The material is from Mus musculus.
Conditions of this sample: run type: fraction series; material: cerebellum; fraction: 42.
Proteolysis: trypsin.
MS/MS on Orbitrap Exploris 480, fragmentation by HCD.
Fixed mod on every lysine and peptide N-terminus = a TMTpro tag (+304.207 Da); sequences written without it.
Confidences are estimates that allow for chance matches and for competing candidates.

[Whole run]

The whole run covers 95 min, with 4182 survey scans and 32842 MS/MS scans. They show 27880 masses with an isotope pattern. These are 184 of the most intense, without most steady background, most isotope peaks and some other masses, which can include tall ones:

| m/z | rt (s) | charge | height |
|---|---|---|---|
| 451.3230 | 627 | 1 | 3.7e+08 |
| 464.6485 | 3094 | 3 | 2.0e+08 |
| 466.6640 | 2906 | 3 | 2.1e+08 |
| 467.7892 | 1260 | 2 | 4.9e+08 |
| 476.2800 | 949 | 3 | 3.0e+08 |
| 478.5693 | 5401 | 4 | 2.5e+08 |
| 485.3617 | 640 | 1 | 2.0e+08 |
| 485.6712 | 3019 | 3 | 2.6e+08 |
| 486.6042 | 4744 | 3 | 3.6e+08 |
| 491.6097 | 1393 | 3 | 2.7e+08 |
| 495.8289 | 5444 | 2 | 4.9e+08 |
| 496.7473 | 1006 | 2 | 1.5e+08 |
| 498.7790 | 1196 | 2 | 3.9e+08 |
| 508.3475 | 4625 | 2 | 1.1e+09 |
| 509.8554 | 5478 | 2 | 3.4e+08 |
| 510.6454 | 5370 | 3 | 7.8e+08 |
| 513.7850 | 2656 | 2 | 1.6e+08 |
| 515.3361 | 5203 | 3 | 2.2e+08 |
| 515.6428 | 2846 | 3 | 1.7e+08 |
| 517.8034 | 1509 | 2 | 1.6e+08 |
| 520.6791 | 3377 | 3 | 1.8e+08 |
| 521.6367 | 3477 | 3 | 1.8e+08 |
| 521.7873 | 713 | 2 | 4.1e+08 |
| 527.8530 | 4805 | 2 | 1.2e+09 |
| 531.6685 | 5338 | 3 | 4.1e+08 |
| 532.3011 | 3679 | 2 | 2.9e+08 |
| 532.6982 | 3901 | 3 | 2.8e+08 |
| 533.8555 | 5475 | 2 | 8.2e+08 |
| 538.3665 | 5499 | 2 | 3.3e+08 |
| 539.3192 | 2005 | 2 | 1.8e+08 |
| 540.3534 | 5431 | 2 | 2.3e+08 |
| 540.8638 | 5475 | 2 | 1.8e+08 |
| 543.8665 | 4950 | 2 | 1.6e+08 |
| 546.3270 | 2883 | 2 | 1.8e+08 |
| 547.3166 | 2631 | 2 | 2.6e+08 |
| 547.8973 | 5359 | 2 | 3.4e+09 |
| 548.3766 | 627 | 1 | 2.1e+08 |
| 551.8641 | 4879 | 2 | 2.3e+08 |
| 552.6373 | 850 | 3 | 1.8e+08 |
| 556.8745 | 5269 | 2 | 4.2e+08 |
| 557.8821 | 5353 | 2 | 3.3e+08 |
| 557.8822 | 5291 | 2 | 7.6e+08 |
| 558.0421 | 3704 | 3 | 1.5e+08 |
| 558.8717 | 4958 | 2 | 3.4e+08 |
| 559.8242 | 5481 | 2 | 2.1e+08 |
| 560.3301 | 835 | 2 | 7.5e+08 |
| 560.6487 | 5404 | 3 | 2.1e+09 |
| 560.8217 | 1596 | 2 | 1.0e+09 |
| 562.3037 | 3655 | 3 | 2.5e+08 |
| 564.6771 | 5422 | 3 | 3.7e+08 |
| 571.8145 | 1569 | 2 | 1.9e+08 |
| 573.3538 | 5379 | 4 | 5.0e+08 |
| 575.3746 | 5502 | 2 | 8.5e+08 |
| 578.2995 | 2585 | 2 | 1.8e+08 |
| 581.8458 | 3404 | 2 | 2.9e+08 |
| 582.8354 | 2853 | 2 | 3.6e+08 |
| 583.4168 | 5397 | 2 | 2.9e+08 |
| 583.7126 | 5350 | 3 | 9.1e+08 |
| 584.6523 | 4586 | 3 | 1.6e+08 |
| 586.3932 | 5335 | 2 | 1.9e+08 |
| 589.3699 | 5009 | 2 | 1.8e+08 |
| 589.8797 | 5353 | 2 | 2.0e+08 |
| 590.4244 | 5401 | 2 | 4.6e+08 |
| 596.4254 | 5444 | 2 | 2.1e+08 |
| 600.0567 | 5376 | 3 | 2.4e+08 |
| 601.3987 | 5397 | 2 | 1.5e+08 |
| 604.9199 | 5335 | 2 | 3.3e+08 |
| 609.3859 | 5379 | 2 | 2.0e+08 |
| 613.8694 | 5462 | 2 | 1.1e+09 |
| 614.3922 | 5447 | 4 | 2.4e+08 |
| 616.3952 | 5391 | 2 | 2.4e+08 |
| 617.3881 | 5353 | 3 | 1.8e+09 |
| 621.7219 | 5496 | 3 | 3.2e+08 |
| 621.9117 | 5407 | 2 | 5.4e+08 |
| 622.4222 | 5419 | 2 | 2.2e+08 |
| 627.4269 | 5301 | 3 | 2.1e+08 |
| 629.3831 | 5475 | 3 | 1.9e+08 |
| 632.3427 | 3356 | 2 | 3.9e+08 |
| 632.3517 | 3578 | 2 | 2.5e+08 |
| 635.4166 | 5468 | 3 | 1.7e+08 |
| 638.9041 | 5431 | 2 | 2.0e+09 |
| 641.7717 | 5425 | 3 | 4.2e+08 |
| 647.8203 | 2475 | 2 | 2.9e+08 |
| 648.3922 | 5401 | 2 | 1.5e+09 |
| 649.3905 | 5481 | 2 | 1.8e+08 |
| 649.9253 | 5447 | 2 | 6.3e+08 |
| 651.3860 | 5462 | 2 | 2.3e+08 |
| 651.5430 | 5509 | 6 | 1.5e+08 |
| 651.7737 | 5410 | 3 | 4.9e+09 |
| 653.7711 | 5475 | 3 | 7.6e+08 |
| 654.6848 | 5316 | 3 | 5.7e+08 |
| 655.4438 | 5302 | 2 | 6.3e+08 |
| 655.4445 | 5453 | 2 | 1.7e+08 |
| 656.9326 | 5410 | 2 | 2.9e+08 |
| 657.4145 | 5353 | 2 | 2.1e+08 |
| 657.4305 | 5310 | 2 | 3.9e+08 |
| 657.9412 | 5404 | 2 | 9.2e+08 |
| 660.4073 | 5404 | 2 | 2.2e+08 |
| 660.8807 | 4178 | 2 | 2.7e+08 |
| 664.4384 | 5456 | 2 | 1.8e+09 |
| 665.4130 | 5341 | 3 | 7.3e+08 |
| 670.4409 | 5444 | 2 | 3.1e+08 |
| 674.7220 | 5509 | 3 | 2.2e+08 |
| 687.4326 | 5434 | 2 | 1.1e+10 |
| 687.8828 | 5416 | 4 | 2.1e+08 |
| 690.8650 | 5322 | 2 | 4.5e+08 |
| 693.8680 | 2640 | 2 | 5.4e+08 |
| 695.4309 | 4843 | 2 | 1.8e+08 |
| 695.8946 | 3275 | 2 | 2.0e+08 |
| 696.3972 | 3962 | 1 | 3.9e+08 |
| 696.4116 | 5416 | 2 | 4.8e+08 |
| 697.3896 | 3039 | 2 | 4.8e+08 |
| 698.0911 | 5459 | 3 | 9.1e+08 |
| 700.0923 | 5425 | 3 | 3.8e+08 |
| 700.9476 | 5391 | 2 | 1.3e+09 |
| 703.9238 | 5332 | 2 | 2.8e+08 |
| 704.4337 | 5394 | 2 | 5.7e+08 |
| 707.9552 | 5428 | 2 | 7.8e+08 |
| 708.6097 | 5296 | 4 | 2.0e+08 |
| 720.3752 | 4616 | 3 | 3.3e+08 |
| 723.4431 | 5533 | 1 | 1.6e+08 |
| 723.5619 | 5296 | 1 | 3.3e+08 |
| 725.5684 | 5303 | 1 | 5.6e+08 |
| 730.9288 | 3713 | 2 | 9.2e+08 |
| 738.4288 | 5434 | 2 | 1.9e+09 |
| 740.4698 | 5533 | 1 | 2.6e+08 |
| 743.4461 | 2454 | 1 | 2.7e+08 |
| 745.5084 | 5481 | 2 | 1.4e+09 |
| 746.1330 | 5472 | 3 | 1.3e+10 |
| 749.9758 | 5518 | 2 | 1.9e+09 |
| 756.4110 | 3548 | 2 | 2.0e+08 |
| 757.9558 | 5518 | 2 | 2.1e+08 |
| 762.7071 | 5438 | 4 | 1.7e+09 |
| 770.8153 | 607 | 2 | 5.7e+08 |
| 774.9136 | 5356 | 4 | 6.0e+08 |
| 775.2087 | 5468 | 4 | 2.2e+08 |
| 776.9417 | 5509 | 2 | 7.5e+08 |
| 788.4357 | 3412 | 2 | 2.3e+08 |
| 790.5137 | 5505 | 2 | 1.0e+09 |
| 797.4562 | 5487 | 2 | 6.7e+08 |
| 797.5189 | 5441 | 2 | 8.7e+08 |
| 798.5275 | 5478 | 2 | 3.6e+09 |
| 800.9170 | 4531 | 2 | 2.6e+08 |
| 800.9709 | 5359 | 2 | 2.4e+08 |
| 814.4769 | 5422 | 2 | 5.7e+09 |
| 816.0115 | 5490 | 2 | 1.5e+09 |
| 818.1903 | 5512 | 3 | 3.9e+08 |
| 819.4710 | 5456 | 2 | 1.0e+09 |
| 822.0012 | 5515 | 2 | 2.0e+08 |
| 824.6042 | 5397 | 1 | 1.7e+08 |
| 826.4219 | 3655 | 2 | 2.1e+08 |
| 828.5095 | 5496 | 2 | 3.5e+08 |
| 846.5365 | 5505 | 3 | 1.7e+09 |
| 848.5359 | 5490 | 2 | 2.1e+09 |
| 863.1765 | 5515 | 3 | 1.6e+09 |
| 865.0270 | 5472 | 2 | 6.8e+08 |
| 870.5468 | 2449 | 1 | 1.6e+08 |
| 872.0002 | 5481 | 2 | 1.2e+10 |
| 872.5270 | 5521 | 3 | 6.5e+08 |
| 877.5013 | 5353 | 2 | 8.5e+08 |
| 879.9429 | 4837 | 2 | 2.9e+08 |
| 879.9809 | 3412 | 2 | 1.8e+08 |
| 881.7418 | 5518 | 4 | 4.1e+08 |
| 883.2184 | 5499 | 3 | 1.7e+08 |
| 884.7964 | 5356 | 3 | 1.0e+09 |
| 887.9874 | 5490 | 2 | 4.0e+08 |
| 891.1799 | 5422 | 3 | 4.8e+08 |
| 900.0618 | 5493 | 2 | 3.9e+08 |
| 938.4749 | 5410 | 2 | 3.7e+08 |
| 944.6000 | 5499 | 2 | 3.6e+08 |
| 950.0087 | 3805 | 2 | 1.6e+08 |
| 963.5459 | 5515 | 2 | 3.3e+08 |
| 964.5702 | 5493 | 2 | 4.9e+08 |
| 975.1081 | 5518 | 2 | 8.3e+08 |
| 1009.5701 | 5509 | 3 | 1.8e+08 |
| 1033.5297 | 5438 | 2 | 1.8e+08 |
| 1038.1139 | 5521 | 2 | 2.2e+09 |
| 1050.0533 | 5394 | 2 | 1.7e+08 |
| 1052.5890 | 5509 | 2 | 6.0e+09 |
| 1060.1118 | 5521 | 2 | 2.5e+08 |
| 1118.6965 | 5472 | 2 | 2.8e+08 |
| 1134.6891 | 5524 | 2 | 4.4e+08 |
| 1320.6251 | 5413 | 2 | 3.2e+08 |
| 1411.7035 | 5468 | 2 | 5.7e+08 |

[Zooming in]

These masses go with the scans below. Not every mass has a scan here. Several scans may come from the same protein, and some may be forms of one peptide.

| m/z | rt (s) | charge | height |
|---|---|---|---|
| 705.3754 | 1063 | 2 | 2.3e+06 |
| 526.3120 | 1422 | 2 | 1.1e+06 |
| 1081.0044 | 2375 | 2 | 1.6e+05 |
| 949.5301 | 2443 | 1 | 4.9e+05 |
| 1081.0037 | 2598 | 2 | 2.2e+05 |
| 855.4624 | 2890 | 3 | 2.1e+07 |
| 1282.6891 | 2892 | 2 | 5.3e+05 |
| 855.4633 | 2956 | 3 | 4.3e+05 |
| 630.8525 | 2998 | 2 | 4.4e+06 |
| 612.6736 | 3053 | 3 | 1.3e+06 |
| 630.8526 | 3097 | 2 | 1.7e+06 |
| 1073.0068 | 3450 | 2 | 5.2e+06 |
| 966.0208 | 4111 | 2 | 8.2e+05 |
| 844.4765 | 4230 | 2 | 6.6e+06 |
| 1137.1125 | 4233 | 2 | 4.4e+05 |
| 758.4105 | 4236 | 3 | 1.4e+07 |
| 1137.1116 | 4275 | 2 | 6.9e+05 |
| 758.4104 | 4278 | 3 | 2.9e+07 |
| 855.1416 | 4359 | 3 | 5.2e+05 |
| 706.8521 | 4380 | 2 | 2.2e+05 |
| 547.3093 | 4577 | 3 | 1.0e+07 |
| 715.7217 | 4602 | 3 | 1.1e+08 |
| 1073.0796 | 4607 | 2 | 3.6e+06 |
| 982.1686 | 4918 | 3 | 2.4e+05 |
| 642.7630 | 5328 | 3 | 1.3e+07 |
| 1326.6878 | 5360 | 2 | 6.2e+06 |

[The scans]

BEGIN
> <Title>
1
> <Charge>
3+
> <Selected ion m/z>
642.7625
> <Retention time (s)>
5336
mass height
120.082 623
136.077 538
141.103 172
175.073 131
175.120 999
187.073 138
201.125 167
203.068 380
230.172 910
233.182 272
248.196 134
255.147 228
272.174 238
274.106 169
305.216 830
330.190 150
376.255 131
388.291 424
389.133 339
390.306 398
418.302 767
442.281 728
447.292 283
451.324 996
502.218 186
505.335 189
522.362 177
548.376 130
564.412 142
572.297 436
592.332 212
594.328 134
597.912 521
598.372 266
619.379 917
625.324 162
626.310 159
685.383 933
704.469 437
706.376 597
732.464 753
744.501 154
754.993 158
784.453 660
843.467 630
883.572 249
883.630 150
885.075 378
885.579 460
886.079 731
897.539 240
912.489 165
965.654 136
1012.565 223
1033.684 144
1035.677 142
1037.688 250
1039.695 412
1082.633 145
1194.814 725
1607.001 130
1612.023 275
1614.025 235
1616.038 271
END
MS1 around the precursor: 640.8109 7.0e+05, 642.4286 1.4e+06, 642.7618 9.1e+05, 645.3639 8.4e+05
Peptide matches:
1. ISNIPTIKK - 0.99
Protein: Glutathione S-transferase A4 (Gsta4, P24472)
Marked peaks: 451.324 (y1), 619.379 (b3), 305.216 (cleaved tag), 418.302 (b1), 732.464 (b4), 1194.814 (y5), 597.912 (y5^2+), 704.469 (a4), 390.306 (a1), 505.335 (b2), 754.993 (y8^2+), 744.501 (internal-PTIK), 883.630 (y2)

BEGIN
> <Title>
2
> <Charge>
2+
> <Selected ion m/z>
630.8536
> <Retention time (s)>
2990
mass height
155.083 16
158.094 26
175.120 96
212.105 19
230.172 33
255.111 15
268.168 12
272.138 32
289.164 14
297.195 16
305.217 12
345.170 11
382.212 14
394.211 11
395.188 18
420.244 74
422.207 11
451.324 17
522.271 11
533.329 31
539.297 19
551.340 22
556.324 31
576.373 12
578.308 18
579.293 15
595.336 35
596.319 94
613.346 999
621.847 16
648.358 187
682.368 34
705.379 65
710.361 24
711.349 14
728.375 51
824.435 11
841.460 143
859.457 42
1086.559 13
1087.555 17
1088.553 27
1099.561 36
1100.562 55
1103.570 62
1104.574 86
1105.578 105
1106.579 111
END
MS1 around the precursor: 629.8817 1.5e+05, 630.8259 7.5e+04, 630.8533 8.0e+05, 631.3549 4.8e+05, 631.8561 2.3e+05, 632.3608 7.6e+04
Peptide matches:
1. DSPTPLGGGR - 0.70
Protein: RIMS-binding protein 3 (Rimbp3, Q3V0F0), if the peptide is right
Marked peaks: 841.460 (y9), 175.120 (y1), 420.244 (b1), 705.379 (b4), 272.138 (y3-17), 556.324 (y6), 158.094 (y1-17), 539.297 (y6-17), 621.847 (precursor-18^2+), 289.164 (y3), 305.217 (cleaved tag), 824.435 (y9-17)

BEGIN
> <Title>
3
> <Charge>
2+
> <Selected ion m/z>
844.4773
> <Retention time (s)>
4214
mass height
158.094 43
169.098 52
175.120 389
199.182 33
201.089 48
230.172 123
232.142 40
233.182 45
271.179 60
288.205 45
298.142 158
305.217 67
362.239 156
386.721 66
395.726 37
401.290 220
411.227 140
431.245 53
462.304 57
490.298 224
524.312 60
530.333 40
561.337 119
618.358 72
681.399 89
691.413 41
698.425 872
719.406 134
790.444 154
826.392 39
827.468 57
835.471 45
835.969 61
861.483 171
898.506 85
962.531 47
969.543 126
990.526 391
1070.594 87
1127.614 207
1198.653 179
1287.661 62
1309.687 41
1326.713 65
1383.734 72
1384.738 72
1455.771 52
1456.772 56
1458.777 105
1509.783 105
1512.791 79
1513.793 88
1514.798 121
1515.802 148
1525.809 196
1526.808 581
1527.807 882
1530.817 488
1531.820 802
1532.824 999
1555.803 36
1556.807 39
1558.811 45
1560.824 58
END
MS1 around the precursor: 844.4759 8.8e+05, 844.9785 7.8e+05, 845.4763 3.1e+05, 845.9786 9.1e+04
Peptide matches:
1. GQAGTAAEPAELIR - 0.99
Protein: Tetratricopeptide repeat protein 9A (Ttc9, Q3V038)
Marked peaks: 698.425 (y6), 990.526 (b8), 175.120 (y1), 490.298 (b2), 401.290 (y3), 1127.614 (y11), 1198.653 (y12), 861.483 (b7), 298.142 (internal-AEP), 362.239 (b1), 790.444 (b6), 411.227 (internal-PAEL), 719.406 (b5), 969.543 (y9), 561.337 (b3), 681.399 (y6-17), 1070.594 (y10), 898.506 (y8), 618.358 (b4), 305.217 (cleaved tag), 1326.713 (y13), 1287.661 (b11), 835.969 (precursor-17^2+), 271.179 (y2-17), 524.312 (internal-PAELI), 462.304 (a2), 827.468 (y7), 169.098 (internal-PA), 201.089 (internal-AE), 962.531 (a8), 288.205 (y2), 835.471 (precursor-18^2+), 158.094 (y1-17), 691.413 (a5), 1309.687 (y13-17), 530.333 (y4)

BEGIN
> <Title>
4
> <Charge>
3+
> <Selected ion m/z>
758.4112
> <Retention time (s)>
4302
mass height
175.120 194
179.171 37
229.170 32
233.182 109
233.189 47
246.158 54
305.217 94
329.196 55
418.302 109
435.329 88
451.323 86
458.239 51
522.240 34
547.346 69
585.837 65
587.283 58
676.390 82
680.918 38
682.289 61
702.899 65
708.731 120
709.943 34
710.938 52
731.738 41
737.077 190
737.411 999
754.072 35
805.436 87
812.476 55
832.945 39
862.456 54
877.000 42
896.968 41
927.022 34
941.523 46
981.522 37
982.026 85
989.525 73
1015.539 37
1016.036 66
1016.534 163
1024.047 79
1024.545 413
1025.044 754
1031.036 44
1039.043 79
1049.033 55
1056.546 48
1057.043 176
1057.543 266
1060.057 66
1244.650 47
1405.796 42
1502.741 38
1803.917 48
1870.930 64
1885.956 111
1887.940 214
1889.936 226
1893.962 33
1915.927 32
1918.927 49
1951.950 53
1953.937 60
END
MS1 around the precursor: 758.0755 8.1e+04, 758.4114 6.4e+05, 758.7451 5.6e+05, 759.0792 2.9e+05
Peptide matches:
1. LEEEGQSLKEEM[Oxidation]AR - 0.90
Protein: Glial fibrillary acidic protein (Gfap, P03995)
Marked peaks: 175.120 (y1), 737.077 (precursor-64^3+), 418.302 (b1), 305.217 (cleaved tag), 805.436 (b4), 676.390 (b3), 547.346 (b2), 587.283 (y5-64), 329.196 (y3-64), 246.158 (y2), 862.456 (b5), 458.239 (y4-64), 522.240 (y4)

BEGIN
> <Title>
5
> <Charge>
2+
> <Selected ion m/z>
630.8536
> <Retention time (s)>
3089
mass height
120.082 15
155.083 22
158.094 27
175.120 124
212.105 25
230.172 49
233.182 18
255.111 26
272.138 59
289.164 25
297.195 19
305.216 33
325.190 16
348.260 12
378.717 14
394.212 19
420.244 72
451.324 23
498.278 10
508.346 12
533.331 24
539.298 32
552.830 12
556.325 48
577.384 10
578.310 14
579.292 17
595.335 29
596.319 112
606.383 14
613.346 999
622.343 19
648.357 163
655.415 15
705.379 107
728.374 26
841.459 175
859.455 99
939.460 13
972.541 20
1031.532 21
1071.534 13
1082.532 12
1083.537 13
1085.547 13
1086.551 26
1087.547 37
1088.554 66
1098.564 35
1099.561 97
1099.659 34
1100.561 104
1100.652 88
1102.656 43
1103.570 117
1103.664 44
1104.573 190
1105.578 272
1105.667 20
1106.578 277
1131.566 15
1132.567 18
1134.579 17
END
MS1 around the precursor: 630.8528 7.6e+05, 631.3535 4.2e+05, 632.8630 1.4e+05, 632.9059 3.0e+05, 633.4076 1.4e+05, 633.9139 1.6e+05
Peptide matches:
1. DSPTPLGGGR - 0.50
Protein: RIMS-binding protein 3 (Rimbp3, Q3V0F0), if the peptide is right
Marked peaks: 841.459 (y9), 175.120 (y1), 705.379 (b4), 420.244 (b1), 272.138 (y3-17), 556.325 (y6), 305.216 (cleaved tag), 539.298 (y6-17), 158.094 (y1-17), 289.164 (y3), 972.541 (b7), 622.343 (precursor-17^2+)

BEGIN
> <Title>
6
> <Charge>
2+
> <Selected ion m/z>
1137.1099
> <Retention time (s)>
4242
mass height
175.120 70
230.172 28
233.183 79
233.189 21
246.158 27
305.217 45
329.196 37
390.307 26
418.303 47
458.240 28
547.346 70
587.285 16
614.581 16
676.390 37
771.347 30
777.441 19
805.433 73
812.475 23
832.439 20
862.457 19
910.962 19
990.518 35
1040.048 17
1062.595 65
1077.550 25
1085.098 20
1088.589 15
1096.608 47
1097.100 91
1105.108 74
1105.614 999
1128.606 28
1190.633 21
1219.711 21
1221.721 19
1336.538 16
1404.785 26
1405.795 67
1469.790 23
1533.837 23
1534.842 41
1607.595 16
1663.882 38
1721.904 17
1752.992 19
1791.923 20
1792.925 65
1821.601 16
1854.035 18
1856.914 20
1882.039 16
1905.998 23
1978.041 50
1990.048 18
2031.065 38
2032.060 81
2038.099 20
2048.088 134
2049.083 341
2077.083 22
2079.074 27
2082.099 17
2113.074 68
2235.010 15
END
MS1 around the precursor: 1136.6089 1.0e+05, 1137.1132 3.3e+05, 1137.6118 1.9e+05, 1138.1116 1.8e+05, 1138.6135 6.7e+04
Same neutral mass as scan 4, at another charge. The peaks in common include scan 4's b1, b2, b3, b4, b5, y1 and y2.
Peptide matches:
1. LEEEGQSLKEEM[Oxidation]AR - 0.90
Protein: Glial fibrillary acidic protein (Gfap, P03995)
Marked peaks: 1105.108 (precursor-64^2+), 805.433 (b4), 175.120 (y1), 547.346 (b2), 418.303 (b1), 305.217 (cleaved tag), 1534.842 (y11-64 iso1), 329.196 (y3-64), 676.390 (b3), 990.518 (b6), 1128.606 (precursor-17^2+), 458.240 (y4-64), 246.158 (y2), 390.307 (a1), 1404.785 (y10-64), 1077.550 (b7), 1533.837 (y11-64), 1219.711 (y8-64), 1190.633 (b8), 1791.923 (y13-64), 862.457 (b5), 777.441 (a4), 587.285 (y5-64)

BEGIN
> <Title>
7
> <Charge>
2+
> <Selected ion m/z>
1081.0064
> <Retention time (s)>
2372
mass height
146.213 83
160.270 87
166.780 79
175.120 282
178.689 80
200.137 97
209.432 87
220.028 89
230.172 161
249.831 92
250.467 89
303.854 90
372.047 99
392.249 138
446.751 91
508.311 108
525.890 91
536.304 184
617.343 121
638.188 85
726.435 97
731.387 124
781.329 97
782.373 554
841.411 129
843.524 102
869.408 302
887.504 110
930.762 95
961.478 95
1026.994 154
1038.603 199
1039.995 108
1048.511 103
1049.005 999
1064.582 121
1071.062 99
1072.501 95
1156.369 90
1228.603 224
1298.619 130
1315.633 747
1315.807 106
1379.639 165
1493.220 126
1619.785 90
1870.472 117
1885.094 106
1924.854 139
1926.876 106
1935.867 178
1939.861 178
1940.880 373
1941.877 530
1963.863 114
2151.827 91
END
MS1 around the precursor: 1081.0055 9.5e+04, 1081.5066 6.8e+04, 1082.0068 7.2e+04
Peptide matches:
1. SGSMDSPM[Oxidation]STENNSQLR - 0.99
Protein: von Willebrand factor A domain-containing protein 5A (Vwa5a, Q99KC8)
Marked peaks: 1049.005 (precursor-64^2+), 1315.633 (y12-64), 782.373 (b5), 869.408 (b6), 175.120 (y1), 1228.603 (y11-64), 536.304 (b3), 1379.639 (y12), 392.249 (b1), 841.411 (a6), 731.387 (y6), 617.343 (y5), 508.311 (a3), 1048.511 (y9), 961.478 (y8)

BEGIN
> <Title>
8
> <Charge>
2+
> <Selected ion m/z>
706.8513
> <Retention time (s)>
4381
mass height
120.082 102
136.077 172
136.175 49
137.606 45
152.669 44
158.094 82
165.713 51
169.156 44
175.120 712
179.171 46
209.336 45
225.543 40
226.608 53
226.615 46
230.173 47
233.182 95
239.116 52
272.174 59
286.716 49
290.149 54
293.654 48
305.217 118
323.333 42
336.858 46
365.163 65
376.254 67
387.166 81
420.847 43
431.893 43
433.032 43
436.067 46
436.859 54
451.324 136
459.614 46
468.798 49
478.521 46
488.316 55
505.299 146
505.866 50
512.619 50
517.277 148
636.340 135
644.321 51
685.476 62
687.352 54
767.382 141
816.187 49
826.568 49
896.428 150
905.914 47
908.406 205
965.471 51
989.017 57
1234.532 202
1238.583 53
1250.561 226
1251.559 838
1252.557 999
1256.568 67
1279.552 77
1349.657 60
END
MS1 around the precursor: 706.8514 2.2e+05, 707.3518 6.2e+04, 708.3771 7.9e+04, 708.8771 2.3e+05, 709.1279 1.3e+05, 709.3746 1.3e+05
Peptide matches:
1. AEMMELNDR - 0.99
Protein: Glial fibrillary acidic protein (Gfap, P03995)
Marked peaks: 175.120 (y1), 908.406 (y7), 896.428 (b5), 517.277 (y4), 505.299 (b2), 767.382 (b4), 636.340 (b3), 305.217 (cleaved tag), 158.094 (y1-17), 387.166 (y3-17), 376.254 (b1), 290.149 (y2), 1238.583 (b8)

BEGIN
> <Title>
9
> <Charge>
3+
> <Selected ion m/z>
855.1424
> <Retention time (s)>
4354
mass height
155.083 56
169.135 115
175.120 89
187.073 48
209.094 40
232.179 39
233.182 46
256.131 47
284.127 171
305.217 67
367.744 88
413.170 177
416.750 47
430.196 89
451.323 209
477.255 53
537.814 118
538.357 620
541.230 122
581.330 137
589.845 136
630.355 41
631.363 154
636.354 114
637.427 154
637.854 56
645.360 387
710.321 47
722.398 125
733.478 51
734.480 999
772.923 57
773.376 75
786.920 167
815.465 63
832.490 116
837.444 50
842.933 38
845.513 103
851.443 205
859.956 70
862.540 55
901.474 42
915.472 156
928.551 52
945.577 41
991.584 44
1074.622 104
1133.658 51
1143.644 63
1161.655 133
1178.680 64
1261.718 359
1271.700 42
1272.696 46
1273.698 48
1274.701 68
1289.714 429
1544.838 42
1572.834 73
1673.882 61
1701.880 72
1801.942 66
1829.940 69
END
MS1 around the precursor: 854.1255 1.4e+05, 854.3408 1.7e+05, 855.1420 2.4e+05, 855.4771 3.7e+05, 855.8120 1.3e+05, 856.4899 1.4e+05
Peptide matches:
1. RELEIESQPGEEQPVSK - 0.99
Protein: U3 small nucleolar RNA-associated protein 6 homolog (Utp6, Q8VCY6)
Marked peaks: 734.480 (y4), 538.357 (y2), 1289.714 (b8), 645.360 (b8^2+), 1261.718 (a8), 451.323 (y1), 851.443 (b12^2+), 413.170 (internal-PGEE), 284.127 (internal-PGE), 786.920 (b11^2+), 915.472 (b13^2+), 637.427 (y3), 581.330 (b7^2+), 1161.655 (b7), 722.398 (b10^2+), 541.230 (internal-PGEEQ), 537.814 (b6^2+), 832.490 (b4), 636.354 (b8-18^2+), 1074.622 (b6), 845.513 (y5-17), 367.744 (y4^2+), 1572.834 (b11), 1701.880 (b12), 1829.940 (b13), 1274.701 (y9), 305.217 (cleaved tag), 1801.942 (a13), 815.465 (b4-17), 1143.644 (b7-18), 1673.882 (a12), 637.854 (y9^2+), 155.083 (internal-PG), 862.540 (y5), 928.551 (b5-17), 1133.658 (a7), 1273.698 (b8-17 iso1), 187.073 (internal-GE), 416.750 (b4^2+), 1272.696 (b8-17), 991.584 (y6), 1544.838 (a11), 1271.700 (b8-18), 945.577 (b5), 842.933 (b12-17^2+)

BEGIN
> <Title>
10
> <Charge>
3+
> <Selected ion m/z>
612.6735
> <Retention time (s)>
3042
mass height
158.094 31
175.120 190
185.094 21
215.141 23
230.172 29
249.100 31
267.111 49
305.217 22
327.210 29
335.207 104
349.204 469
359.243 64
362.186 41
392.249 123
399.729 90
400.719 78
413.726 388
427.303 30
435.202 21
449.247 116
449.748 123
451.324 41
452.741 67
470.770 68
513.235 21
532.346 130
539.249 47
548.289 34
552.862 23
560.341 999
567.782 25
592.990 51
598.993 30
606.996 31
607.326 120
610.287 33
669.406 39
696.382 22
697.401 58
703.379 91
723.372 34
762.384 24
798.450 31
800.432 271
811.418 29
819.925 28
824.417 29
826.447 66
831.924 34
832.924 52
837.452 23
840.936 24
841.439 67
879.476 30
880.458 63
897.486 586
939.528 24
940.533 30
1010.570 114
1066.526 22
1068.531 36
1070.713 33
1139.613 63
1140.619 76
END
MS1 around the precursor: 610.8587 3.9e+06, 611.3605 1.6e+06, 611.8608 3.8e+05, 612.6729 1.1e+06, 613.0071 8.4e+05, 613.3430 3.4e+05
Peptide matches:
1. SPAHELPPSQEALR - 0.99
Protein: SLIT-ROBO Rho GTPase-activating protein 2 (Srgap2, A0A087WNM1)
Marked peaks: 560.341 (b3), 897.486 (y8), 349.204 (b4^2+), 413.726 (b5^2+), 800.432 (y7), 175.120 (y1), 532.346 (a3), 449.748 (y8^2+ iso1), 392.249 (b1), 449.247 (y8^2+), 1010.570 (y9), 703.379 (y6), 400.719 (y7^2+), 1140.619 (y10 iso1), 826.447 (b5), 359.243 (y3), 1139.613 (y10), 880.458 (y8-17), 697.401 (b4), 267.111 (internal-HE), 539.249 (internal-PPSQE), 669.406 (a4), 548.289 (internal-PAHEL), 610.287 (internal-PPSQEA), 606.996 (precursor-17^3+), 158.094 (y1-17), 798.450 (a5), 249.100 (internal-HE-18), 879.476 (y8-18), 939.528 (b6), 305.217 (cleaved tag), 185.094 (internal-PS), 435.202 (internal-PAHE), 513.235 (internal-PSQEA)

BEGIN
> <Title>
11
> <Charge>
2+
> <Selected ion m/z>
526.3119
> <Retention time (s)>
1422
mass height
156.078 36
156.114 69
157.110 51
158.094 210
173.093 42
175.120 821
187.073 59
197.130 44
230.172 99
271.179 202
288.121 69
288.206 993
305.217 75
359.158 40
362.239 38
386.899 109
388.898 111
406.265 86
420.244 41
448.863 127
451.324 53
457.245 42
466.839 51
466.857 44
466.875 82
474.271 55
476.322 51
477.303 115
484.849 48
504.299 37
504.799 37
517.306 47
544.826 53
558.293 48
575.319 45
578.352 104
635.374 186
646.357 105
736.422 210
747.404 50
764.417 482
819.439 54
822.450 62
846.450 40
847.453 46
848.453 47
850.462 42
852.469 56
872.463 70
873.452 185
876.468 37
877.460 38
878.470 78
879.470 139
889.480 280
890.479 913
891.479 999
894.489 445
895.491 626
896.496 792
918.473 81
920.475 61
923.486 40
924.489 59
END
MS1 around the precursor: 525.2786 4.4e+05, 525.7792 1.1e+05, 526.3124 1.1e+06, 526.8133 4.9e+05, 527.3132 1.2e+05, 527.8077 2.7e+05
Peptide matches:
1. TATGELR - 0.99
Protein: Neuralized-like protein 4 (Neurl4, Q5NCX5)
Marked peaks: 288.206 (y2), 175.120 (y1), 764.417 (b5), 158.094 (y1-17), 736.422 (a5), 271.179 (y2-17), 635.374 (b4), 477.303 (b2), 646.357 (y6), 578.352 (b3), 406.265 (b1), 305.217 (cleaved tag), 288.121 (internal-TGE), 474.271 (y4), 157.110 (y1-18), 558.293 (y5-17), 517.306 (precursor-18^2+), 575.319 (y5), 457.245 (y4-17), 359.158 (internal-ATGE)

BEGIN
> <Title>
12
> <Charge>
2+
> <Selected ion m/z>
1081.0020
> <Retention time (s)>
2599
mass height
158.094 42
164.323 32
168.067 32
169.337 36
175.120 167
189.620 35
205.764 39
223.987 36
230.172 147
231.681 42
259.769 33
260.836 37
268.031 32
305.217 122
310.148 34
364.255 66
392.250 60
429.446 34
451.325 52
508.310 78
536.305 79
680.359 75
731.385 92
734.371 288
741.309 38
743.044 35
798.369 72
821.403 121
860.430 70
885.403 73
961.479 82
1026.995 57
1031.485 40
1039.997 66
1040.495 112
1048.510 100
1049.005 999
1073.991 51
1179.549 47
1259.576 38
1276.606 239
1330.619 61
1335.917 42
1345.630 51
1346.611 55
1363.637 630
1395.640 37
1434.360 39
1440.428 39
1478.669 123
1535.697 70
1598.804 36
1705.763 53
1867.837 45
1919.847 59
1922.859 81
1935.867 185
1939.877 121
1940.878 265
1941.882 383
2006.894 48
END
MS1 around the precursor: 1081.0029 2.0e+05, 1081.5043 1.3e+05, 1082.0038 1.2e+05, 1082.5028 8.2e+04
The same precursor as scan 7, but 4 min later. A modification may sit on another residue here, which would move the fragments between the two sites. Recurring here: that scan's b1, b3, y1, y6, y8 and y9.
Peptide matches:
1. SGSM[Oxidation]DSPMSTENNSQLR - 0.99
Protein: von Willebrand factor A domain-containing protein 5A (Vwa5a, Q99KC8)
Marked peaks: 1049.005 (precursor-64^2+), 1363.637 (y12), 734.371 (b5-64), 1276.606 (y11), 175.120 (y1), 1478.669 (y13), 305.217 (cleaved tag), 821.403 (b6-64), 1048.510 (y9), 731.385 (y6), 961.479 (y8), 536.305 (b3), 508.310 (a3), 885.403 (b6), 798.369 (b5), 860.430 (y7), 364.255 (a1), 392.250 (b1), 1346.611 (y12-17), 1705.763 (y16-64), 1345.630 (y12-18), 1179.549 (y10), 158.094 (y1-17), 1031.485 (y9-17), 1259.576 (y11-17)

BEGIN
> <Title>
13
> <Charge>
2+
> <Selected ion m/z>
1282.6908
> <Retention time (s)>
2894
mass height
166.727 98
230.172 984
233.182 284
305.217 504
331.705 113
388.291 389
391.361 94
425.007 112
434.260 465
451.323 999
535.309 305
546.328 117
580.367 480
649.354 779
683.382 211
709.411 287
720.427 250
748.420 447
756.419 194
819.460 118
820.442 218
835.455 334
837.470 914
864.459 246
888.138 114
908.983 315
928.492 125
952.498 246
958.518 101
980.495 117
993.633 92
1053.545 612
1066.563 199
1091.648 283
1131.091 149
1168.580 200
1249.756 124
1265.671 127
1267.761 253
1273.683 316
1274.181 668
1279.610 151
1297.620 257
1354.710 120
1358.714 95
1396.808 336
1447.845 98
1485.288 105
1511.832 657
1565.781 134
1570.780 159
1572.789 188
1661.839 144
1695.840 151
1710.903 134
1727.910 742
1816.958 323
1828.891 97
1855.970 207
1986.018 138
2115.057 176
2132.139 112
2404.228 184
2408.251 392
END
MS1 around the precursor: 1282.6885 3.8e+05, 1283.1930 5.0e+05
Peptide matches:
1. ETNVSKEDTDQEEK - 0.99
Protein: PC4 and SFRS1-interacting protein (Psip1, Q99JF8)
Marked peaks: 451.323 (y1), 837.470 (y4), 649.354 (b3), 1727.910 (b10), 1274.181 (precursor-17^2+), 1511.832 (b8), 1053.545 (y6), 305.217 (cleaved tag), 580.367 (y2), 434.260 (b1), 748.420 (b4), 1396.808 (b7), 835.455 (b5), 1816.958 (y10), 1273.683 (precursor-18^2+), 908.983 (y10^2+), 535.309 (b2), 709.411 (y3), 1297.620 (y8), 1267.761 (b6), 720.427 (a4), 952.498 (y5), 864.459 (b10^2+), 820.442 (y4-17), 1855.970 (b11), 1168.580 (y7), 756.419 (b8^2+), 1279.610 (y8-18), 928.492 (b11^2+), 1249.756 (b6-18), 819.460 (y4-18), 958.518 (y11^2+)

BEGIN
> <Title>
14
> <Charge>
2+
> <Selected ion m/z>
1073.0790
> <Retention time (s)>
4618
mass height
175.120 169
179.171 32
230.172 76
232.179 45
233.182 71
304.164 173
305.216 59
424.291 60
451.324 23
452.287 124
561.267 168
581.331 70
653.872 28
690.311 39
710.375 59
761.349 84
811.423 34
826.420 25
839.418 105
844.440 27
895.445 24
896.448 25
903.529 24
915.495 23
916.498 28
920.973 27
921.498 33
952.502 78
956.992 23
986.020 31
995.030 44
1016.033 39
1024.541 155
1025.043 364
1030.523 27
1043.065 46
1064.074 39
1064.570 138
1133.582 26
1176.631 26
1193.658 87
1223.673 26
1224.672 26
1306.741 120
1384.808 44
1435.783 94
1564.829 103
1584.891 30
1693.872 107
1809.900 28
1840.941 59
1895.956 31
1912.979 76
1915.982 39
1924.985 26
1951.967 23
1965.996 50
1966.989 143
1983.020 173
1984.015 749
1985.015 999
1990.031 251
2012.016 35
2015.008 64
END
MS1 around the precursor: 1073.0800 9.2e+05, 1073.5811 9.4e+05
Peptide matches:
1. FEEEIKAEQEER - 0.99
Protein: EF-hand domain-containing protein D2 (Efhd2, Q9D8Y0)
Marked peaks: 304.164 (y2), 175.120 (y1), 561.267 (y4), 1064.570 (precursor-17^2+), 452.287 (b1), 1306.741 (y8), 1693.872 (y11), 839.418 (b4), 1564.829 (y10), 1435.783 (y9), 1193.658 (y7), 761.349 (y6), 952.502 (b5), 581.331 (b2), 424.291 (a1), 710.375 (b3), 305.216 (cleaved tag), 1384.808 (b6), 690.311 (y5), 1064.074 (precursor-18^2+), 811.423 (a4), 921.498 (b10^2+), 986.020 (b11^2+), 1584.891 (b8), 653.872 (y8^2+), 1176.631 (y7-17)

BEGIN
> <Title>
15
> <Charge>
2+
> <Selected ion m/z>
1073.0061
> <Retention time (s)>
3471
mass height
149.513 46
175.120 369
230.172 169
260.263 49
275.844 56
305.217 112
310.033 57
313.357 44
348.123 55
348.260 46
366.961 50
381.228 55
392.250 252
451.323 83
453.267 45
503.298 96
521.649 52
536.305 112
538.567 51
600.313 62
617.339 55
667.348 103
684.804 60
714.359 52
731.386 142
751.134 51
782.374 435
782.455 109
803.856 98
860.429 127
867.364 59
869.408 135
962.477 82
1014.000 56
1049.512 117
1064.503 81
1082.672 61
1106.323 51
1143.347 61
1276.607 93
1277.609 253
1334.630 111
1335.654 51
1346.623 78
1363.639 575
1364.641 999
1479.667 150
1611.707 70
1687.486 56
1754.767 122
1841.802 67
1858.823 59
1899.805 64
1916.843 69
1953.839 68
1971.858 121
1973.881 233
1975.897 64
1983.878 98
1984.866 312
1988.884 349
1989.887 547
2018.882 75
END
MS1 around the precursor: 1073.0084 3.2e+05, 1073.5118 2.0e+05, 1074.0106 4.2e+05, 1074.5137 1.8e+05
Against scan 12, this peptide measures about 15.99 Da lighter. Recurring here: scan 12's b1, b3, y1, y6, y7, y11 and y12. Moved by the same mass: scan 12's b5 to 782.374, b6 to 869.408.
Peptide matches:
1. SGSMDSPMSTENNSQLR - 0.99
Protein: von Willebrand factor A domain-containing protein 5A (Vwa5a, Q99KC8)
Marked peaks: 1363.639 (y12), 782.374 (b5), 175.120 (y1), 392.250 (b1), 731.386 (y6), 869.408 (b6), 860.429 (y7), 305.217 (cleaved tag), 536.305 (b3), 667.348 (b4), 503.298 (y4), 1276.607 (y11), 1064.503 (precursor-17^2+), 1346.623 (y12-17), 600.313 (y5-17), 617.339 (y5), 714.359 (y6-17)

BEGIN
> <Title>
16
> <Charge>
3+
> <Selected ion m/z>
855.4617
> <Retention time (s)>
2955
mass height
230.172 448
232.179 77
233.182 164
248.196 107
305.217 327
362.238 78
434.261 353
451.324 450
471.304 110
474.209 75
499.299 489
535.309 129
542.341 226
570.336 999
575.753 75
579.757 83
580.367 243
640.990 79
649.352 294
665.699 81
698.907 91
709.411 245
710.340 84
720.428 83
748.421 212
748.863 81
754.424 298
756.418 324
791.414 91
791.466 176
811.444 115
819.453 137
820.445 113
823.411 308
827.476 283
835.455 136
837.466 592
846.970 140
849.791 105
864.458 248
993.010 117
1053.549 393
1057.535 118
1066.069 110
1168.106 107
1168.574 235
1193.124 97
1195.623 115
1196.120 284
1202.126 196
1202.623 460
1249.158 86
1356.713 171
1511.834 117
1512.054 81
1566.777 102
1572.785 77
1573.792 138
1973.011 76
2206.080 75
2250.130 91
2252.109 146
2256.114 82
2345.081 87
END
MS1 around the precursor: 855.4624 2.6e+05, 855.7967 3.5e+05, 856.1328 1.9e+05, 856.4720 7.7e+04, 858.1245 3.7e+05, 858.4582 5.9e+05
The same neutral mass as scan 13, at another charge. Shared peaks include scan 13's b8^2+, b10^2+, y1, y2, y3, y4, y6 and y7.
Peptide matches:
1. ETNVSKEDTDQEEK - 0.99
Protein: PC4 and SFRS1-interacting protein (Psip1, Q99JF8)
Marked peaks: 837.466 (y4), 451.324 (y1), 1053.549 (y6), 434.261 (b1), 305.217 (cleaved tag), 756.418 (b8^2+), 649.352 (b3), 864.458 (b10^2+), 709.411 (y3), 580.367 (y2), 1168.574 (y7), 748.421 (b4), 819.453 (y4-18), 835.455 (b5), 535.309 (b2), 1057.535 (b13^2+), 1511.834 (b8), 993.010 (b12^2+), 820.445 (y4-17), 1066.069 (y13^2+), 849.791 (precursor-17^3+), 698.907 (b7^2+), 720.428 (a4)

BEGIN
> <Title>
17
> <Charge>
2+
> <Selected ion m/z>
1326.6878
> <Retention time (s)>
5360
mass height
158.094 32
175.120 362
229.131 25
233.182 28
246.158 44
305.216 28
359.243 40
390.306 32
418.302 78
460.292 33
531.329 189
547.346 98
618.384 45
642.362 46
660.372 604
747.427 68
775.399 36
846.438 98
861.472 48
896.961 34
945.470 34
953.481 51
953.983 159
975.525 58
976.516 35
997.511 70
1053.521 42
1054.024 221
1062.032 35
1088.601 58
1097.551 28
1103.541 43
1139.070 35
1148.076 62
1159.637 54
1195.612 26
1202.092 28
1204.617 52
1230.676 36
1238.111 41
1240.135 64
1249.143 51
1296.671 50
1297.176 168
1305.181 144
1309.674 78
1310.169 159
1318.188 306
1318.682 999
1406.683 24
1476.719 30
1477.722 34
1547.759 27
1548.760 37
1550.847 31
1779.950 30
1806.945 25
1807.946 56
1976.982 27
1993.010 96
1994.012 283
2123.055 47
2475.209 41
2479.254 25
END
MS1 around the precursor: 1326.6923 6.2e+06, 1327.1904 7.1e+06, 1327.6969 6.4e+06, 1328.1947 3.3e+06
Peptide matches:
1. LEAENNLAAYRQEADEATLAR - 0.99
Protein: Glial fibrillary acidic protein (Gfap, P03995)
Marked peaks: 660.372 (y6), 175.120 (y1), 1318.188 (precursor-17^2+), 531.329 (y5), 547.346 (b2), 846.438 (y8), 1993.010 (b15), 418.302 (b1), 747.427 (b4), 1088.601 (b7), 1159.637 (b8), 953.481 (y17^2+), 861.472 (b5), 642.362 (y6-18), 618.384 (b3), 246.158 (y2), 1103.541 (y10), 1053.521 (y19^2+), 359.243 (y3), 1548.760 (y14-17 iso1), 1230.676 (b9), 775.399 (y7), 1139.070 (b18-17^2+), 1477.722 (y13-17 iso1), 460.292 (y4), 158.094 (y1-17), 390.306 (a1), 1476.719 (y13-17), 305.216 (cleaved tag), 1547.759 (y14-17), 1195.612 (b19-17^2+), 229.131 (y2-17), 1806.945 (b13)

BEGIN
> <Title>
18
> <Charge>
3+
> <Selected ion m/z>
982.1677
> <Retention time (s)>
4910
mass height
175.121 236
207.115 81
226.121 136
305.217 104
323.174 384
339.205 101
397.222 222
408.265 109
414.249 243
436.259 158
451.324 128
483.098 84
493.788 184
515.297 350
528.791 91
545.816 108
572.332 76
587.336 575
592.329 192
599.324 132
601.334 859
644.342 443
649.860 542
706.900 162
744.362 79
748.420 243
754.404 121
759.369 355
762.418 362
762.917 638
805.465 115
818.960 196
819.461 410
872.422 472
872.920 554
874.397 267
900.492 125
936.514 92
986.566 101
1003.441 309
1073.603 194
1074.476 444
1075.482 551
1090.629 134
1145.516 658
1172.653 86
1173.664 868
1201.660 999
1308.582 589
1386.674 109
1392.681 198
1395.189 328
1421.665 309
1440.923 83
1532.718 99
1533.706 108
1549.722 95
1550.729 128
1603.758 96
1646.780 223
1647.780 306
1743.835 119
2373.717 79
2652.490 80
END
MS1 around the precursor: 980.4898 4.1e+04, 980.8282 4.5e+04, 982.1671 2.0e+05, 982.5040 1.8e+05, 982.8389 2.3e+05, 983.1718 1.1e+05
Peptide matches:
1. IRGPEESQPPQLYAAEDDETPAAR - 0.99
Protein: Exosome complex component MTR3 (Exosc6, Q8BTW3)
Marked peaks: 1201.660 (b8), 1173.664 (a8), 601.334 (b8^2+), 1145.516 (y11), 762.917 (b11^2+ iso1), 1308.582 (y12), 872.920 (y16^2+ iso1), 1075.482 (y10 iso1), 649.860 (b9^2+), 872.422 (y16^2+), 1074.476 (y10), 644.342 (y6), 323.174 (internal-QPP), 762.418 (b11^2+), 759.369 (y7), 515.297 (y5), 1003.441 (y9), 1421.665 (y13), 1647.780 (y15 iso1), 874.397 (y8), 414.249 (y4), 175.121 (y1), 1646.780 (y15), 397.222 (y4-17), 818.960 (b12^2+), 1073.603 (b7), 592.329 (b8-18^2+), 493.788 (b6^2+), 436.259 (internal-PPQL), 226.121 (internal-QP), 599.324 (internal-PPQLY), 1550.729 (y14 iso1), 900.492 (b13^2+), 1743.835 (y16), 305.217 (cleaved tag), 339.205 (internal-PQL), 986.566 (b6), 1549.722 (y14), 528.791 (b7-17^2+)

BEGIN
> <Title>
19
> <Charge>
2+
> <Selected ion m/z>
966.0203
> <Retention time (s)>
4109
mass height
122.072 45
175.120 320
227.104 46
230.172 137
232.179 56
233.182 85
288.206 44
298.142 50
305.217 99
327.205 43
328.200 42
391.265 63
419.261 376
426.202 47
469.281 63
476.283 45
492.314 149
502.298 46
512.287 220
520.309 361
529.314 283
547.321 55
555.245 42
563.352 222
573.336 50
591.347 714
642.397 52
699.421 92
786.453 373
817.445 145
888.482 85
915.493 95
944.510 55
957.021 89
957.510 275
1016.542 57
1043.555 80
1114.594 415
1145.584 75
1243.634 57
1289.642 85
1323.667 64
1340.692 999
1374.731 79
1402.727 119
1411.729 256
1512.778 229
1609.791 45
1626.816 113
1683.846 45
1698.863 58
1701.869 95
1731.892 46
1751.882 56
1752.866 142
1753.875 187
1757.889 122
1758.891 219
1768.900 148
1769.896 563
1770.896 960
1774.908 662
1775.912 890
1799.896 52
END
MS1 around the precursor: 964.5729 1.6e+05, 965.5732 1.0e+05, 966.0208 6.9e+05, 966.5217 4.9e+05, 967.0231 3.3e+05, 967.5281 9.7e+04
Peptide matches:
1. NTAPEAQESGLPSGLR - 0.99
Protein: Ankyrin repeat domain 34A (Ankrd34a, B2RW11)
Marked peaks: 1340.692 (y13), 591.347 (b3), 1114.594 (y11), 419.261 (b1), 786.453 (y8), 520.309 (b2), 175.120 (y1), 529.314 (y5), 957.510 (precursor-17^2+), 1411.729 (y14), 1512.778 (y15), 563.352 (a3), 512.287 (y5-17), 492.314 (a2), 817.445 (b5), 1402.727 (b11), 1626.816 (b14-17), 305.217 (cleaved tag), 915.493 (y9), 699.421 (y7), 957.021 (precursor-18^2+), 1289.642 (b10), 888.482 (b6), 1043.555 (y10), 1374.731 (a11), 1145.584 (b8), 1323.667 (y13-17), 391.265 (a1), 1016.542 (b7), 1243.634 (y12), 642.397 (y6), 573.336 (b3-18), 298.142 (internal-APE), 426.202 (internal-PEAQ), 502.298 (b2-18), 227.104 (internal-PE), 288.206 (y2), 555.245 (internal-PEAQE), 328.200 (y3-17)

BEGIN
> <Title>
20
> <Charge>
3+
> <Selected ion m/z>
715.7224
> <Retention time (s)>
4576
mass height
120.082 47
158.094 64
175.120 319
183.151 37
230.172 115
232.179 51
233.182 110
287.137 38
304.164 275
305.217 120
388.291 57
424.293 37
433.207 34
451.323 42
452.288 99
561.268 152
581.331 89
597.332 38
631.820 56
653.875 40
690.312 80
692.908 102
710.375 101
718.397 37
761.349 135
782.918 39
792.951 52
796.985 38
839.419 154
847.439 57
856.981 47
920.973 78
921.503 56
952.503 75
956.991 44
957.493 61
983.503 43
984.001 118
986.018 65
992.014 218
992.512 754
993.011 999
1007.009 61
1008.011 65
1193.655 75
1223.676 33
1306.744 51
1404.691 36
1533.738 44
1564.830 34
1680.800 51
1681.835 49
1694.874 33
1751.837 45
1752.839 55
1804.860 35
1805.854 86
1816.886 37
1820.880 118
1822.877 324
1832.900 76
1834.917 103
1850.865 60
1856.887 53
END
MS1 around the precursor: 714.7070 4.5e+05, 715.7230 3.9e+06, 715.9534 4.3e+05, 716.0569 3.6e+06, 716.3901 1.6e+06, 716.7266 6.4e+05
Same neutral mass as scan 14, in a different charge state. Recurring here: scan 14's y2, y4, y5, y6, y7, y8, y8^2+ and y10.
Peptide matches:
1. FEEEIKAEQEER - 0.99
Protein: EF-hand domain-containing protein D2 (Efhd2, Q9D8Y0)
Marked peaks: 175.120 (y1), 304.164 (y2), 839.419 (b4), 561.268 (y4), 761.349 (y6), 305.217 (cleaved tag), 692.908 (b6^2+), 710.375 (b3), 452.288 (b1), 581.331 (b2), 690.312 (y5), 952.503 (b5), 1193.655 (y7), 986.018 (b11^2+), 158.094 (y1-17), 847.439 (y11^2+), 921.503 (b10^2+), 792.951 (b8^2+), 1306.744 (y8), 120.082 (immonium F), 856.981 (b9^2+), 653.875 (y8^2+), 782.918 (y10^2+), 597.332 (y7^2+), 287.137 (y2-17), 718.397 (y9^2+), 424.293 (a1), 1564.830 (y10), 433.207 (y3)

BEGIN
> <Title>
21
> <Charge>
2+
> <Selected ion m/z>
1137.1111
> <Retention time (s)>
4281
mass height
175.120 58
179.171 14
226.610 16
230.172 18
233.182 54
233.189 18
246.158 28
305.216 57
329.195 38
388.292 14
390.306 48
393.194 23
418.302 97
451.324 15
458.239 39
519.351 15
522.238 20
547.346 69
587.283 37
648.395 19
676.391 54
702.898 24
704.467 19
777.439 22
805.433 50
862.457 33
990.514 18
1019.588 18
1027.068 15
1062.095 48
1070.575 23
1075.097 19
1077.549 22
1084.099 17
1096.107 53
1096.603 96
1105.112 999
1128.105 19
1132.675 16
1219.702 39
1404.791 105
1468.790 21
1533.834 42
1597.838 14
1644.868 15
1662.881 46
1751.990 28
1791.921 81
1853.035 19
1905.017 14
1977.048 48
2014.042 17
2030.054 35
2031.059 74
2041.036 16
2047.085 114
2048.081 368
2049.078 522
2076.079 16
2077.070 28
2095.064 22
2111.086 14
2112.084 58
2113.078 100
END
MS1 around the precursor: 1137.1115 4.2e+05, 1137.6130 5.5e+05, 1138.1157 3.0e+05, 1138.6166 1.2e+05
Same precursor as scan 6. The peaks in common include that scan's b2, b3, b4, b5, b6, b7, y1 and y2.
Peptide matches:
1. LEEEGQSLKEEM[Oxidation]AR - 0.99
Protein: Glial fibrillary acidic protein (Gfap, P03995)
Marked peaks: 1105.112 (precursor-64^2+), 1404.791 (y10-64), 418.302 (b1), 1791.921 (y13-64), 547.346 (b2), 175.120 (y1), 305.216 (cleaved tag), 676.391 (b3), 805.433 (b4), 390.306 (a1), 1662.881 (y12-64), 1533.834 (y11-64), 458.239 (y4-64), 1219.702 (y8-64), 329.195 (y3-64), 587.283 (y5-64), 862.457 (b5), 1751.990 (b10), 246.158 (y2), 393.194 (y3), 777.439 (a4), 1077.549 (b7), 1468.790 (y10), 522.238 (y4), 648.395 (a3), 1128.105 (precursor-18^2+), 990.514 (b6), 1019.588 (y6-64), 1132.675 (y7-64), 519.351 (a2), 1597.838 (y11)

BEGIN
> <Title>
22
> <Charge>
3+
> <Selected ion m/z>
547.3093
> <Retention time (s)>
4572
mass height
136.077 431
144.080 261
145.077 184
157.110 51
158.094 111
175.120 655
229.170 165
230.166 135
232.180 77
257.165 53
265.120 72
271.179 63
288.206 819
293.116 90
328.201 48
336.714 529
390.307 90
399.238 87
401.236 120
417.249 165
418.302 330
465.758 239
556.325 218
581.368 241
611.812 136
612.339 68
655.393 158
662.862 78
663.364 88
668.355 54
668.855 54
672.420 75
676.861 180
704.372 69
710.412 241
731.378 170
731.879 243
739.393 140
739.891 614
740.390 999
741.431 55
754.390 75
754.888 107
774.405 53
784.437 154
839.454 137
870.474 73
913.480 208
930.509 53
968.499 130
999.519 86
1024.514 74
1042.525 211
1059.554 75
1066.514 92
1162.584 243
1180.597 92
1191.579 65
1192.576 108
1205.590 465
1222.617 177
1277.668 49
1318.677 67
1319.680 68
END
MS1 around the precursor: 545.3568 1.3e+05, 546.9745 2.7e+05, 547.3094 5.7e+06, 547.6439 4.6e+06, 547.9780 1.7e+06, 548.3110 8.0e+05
Peptide matches:
1. IYEEEVRELR - 0.99
Protein: Glial fibrillary acidic protein (Gfap, P03995)
Marked peaks: 288.206 (y2), 175.120 (y1), 336.714 (y5^2+), 1205.590 (y9-17), 136.077 (immonium Y), 418.302 (b1), 581.368 (b2), 710.412 (b3), 465.758 (y7^2+), 556.325 (y4-17), 1042.525 (y8-17), 913.480 (y7-17), 676.861 (b8^2+), 1222.617 (y9), 417.249 (y3), 655.393 (y5-17), 784.437 (y6-17), 839.454 (b4), 611.812 (y9^2+), 968.499 (b5), 401.236 (y6^2+), 158.094 (y1-17), 390.307 (a1), 293.116 (internal-YE), 399.238 (y3-18), 1059.554 (y8), 672.420 (y5), 265.120 (internal-YE-28), 612.339 (b7^2+), 271.179 (y2-17), 930.509 (y7), 157.110 (y1-18), 328.201 (y5-17^2+)

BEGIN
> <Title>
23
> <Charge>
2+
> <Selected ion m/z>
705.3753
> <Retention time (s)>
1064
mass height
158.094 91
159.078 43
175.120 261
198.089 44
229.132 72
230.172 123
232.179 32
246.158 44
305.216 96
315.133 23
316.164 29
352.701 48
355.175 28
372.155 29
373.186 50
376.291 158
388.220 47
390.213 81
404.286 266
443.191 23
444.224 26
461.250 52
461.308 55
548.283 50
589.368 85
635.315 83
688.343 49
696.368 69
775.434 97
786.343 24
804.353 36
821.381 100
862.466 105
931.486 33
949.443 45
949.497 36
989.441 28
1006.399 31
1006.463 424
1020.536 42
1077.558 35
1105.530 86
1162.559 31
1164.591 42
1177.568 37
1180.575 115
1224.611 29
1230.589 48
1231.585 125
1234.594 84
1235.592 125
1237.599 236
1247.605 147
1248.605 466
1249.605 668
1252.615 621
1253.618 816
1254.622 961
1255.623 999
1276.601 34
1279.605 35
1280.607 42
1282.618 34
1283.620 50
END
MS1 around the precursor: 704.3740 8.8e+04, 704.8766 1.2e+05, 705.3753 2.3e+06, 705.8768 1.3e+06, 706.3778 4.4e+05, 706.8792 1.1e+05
Peptide matches:
1. VGQDASSAGSAR - 0.99
Protein: Ephrin-B2 (Efnb2, P52800)
Marked peaks: 1006.463 (y11), 404.286 (b1), 175.120 (y1), 376.291 (a1), 862.466 (b6), 821.381 (y9), 775.434 (b5), 305.216 (cleaved tag), 158.094 (y1-17), 589.368 (b3), 635.315 (y7), 390.213 (y4), 229.132 (y2-17), 696.368 (precursor-18^2+), 461.308 (b2), 461.250 (y5), 548.283 (y6), 373.186 (y4-17), 688.343 (y8-18), 949.443 (y10), 246.158 (y2), 1020.536 (b8), 1164.591 (b10), 949.497 (b7), 804.353 (y9-17), 1077.558 (b9), 931.486 (b7-18), 316.164 (y3-17), 372.155 (internal-GQDA), 989.441 (y11-17), 444.224 (y5-17), 315.133 (internal-QDA)

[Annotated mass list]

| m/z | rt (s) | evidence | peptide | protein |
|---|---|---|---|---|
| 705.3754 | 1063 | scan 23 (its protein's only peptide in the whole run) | VGQDASSAGSAR | Efnb2 (rests on one peptide) |
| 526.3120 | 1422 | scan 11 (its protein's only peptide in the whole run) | TATGELR | Neurl4 (rests on one peptide) |
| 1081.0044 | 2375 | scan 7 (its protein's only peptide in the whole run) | SGSMDSPM[Oxidation]STENNSQLR | Vwa5a (rests on one peptide) |
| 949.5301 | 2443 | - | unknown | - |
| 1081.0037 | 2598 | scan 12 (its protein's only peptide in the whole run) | SGSM[Oxidation]DSPMSTENNSQLR | Vwa5a (rests on one peptide) |
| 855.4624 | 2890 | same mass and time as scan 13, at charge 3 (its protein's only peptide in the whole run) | ETNVSKEDTDQEEK | Psip1 (rests on one peptide) |
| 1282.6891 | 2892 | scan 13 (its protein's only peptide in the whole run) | ETNVSKEDTDQEEK | Psip1 (rests on one peptide) |
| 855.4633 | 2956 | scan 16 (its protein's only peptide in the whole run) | ETNVSKEDTDQEEK | Psip1 (rests on one peptide) |
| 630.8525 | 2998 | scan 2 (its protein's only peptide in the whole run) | DSPTPLGGGR (uncertain) | Rimbp3, if the peptide is right (rests on one peptide) |
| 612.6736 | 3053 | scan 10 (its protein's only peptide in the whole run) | SPAHELPPSQEALR | Srgap2 (rests on one peptide) |
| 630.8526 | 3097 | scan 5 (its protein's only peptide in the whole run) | DSPTPLGGGR (only a guess) | Rimbp3, if the peptide is right (rests on one peptide) |
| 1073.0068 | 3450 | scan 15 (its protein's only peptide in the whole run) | SGSMDSPMSTENNSQLR | Vwa5a (rests on one peptide) |
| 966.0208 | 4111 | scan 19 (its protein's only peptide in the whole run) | NTAPEAQESGLPSGLR | Ankrd34a (rests on one peptide) |
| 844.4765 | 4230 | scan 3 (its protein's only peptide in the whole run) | GQAGTAAEPAELIR | Ttc9 (rests on one peptide) |
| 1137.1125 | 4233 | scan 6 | LEEEGQSLKEEM[Oxidation]AR | Gfap |
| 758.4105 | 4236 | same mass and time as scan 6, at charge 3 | LEEEGQSLKEEM[Oxidation]AR | Gfap |
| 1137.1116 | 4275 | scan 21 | LEEEGQSLKEEM[Oxidation]AR | Gfap |
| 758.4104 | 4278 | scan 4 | LEEEGQSLKEEM[Oxidation]AR | Gfap |
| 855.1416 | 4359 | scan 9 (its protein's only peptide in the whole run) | RELEIESQPGEEQPVSK | Utp6 (rests on one peptide) |
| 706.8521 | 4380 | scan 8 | AEMMELNDR | Gfap |
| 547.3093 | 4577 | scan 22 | IYEEEVRELR | Gfap |
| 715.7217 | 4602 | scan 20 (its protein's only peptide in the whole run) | FEEEIKAEQEER | Efhd2 (rests on one peptide) |
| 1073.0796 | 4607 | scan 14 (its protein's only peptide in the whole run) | FEEEIKAEQEER | Efhd2 (rests on one peptide) |
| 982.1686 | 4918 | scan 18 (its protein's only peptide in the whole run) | IRGPEESQPPQLYAAEDDETPAAR | Exosc6 (rests on one peptide) |
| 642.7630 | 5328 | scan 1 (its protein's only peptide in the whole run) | ISNIPTIKK | Gsta4 (rests on one peptide) |
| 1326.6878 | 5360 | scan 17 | LEAENNLAAYRQEADEATLAR | Gfap |

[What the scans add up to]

- Scans 4, 6, 8, 17, 21 and 22: 4 peptides of Glial fibrillary acidic protein (Gfap, P03995). These scans cover residues 68-76, 160-180, 200-209 and 328-341 of its 430 residues.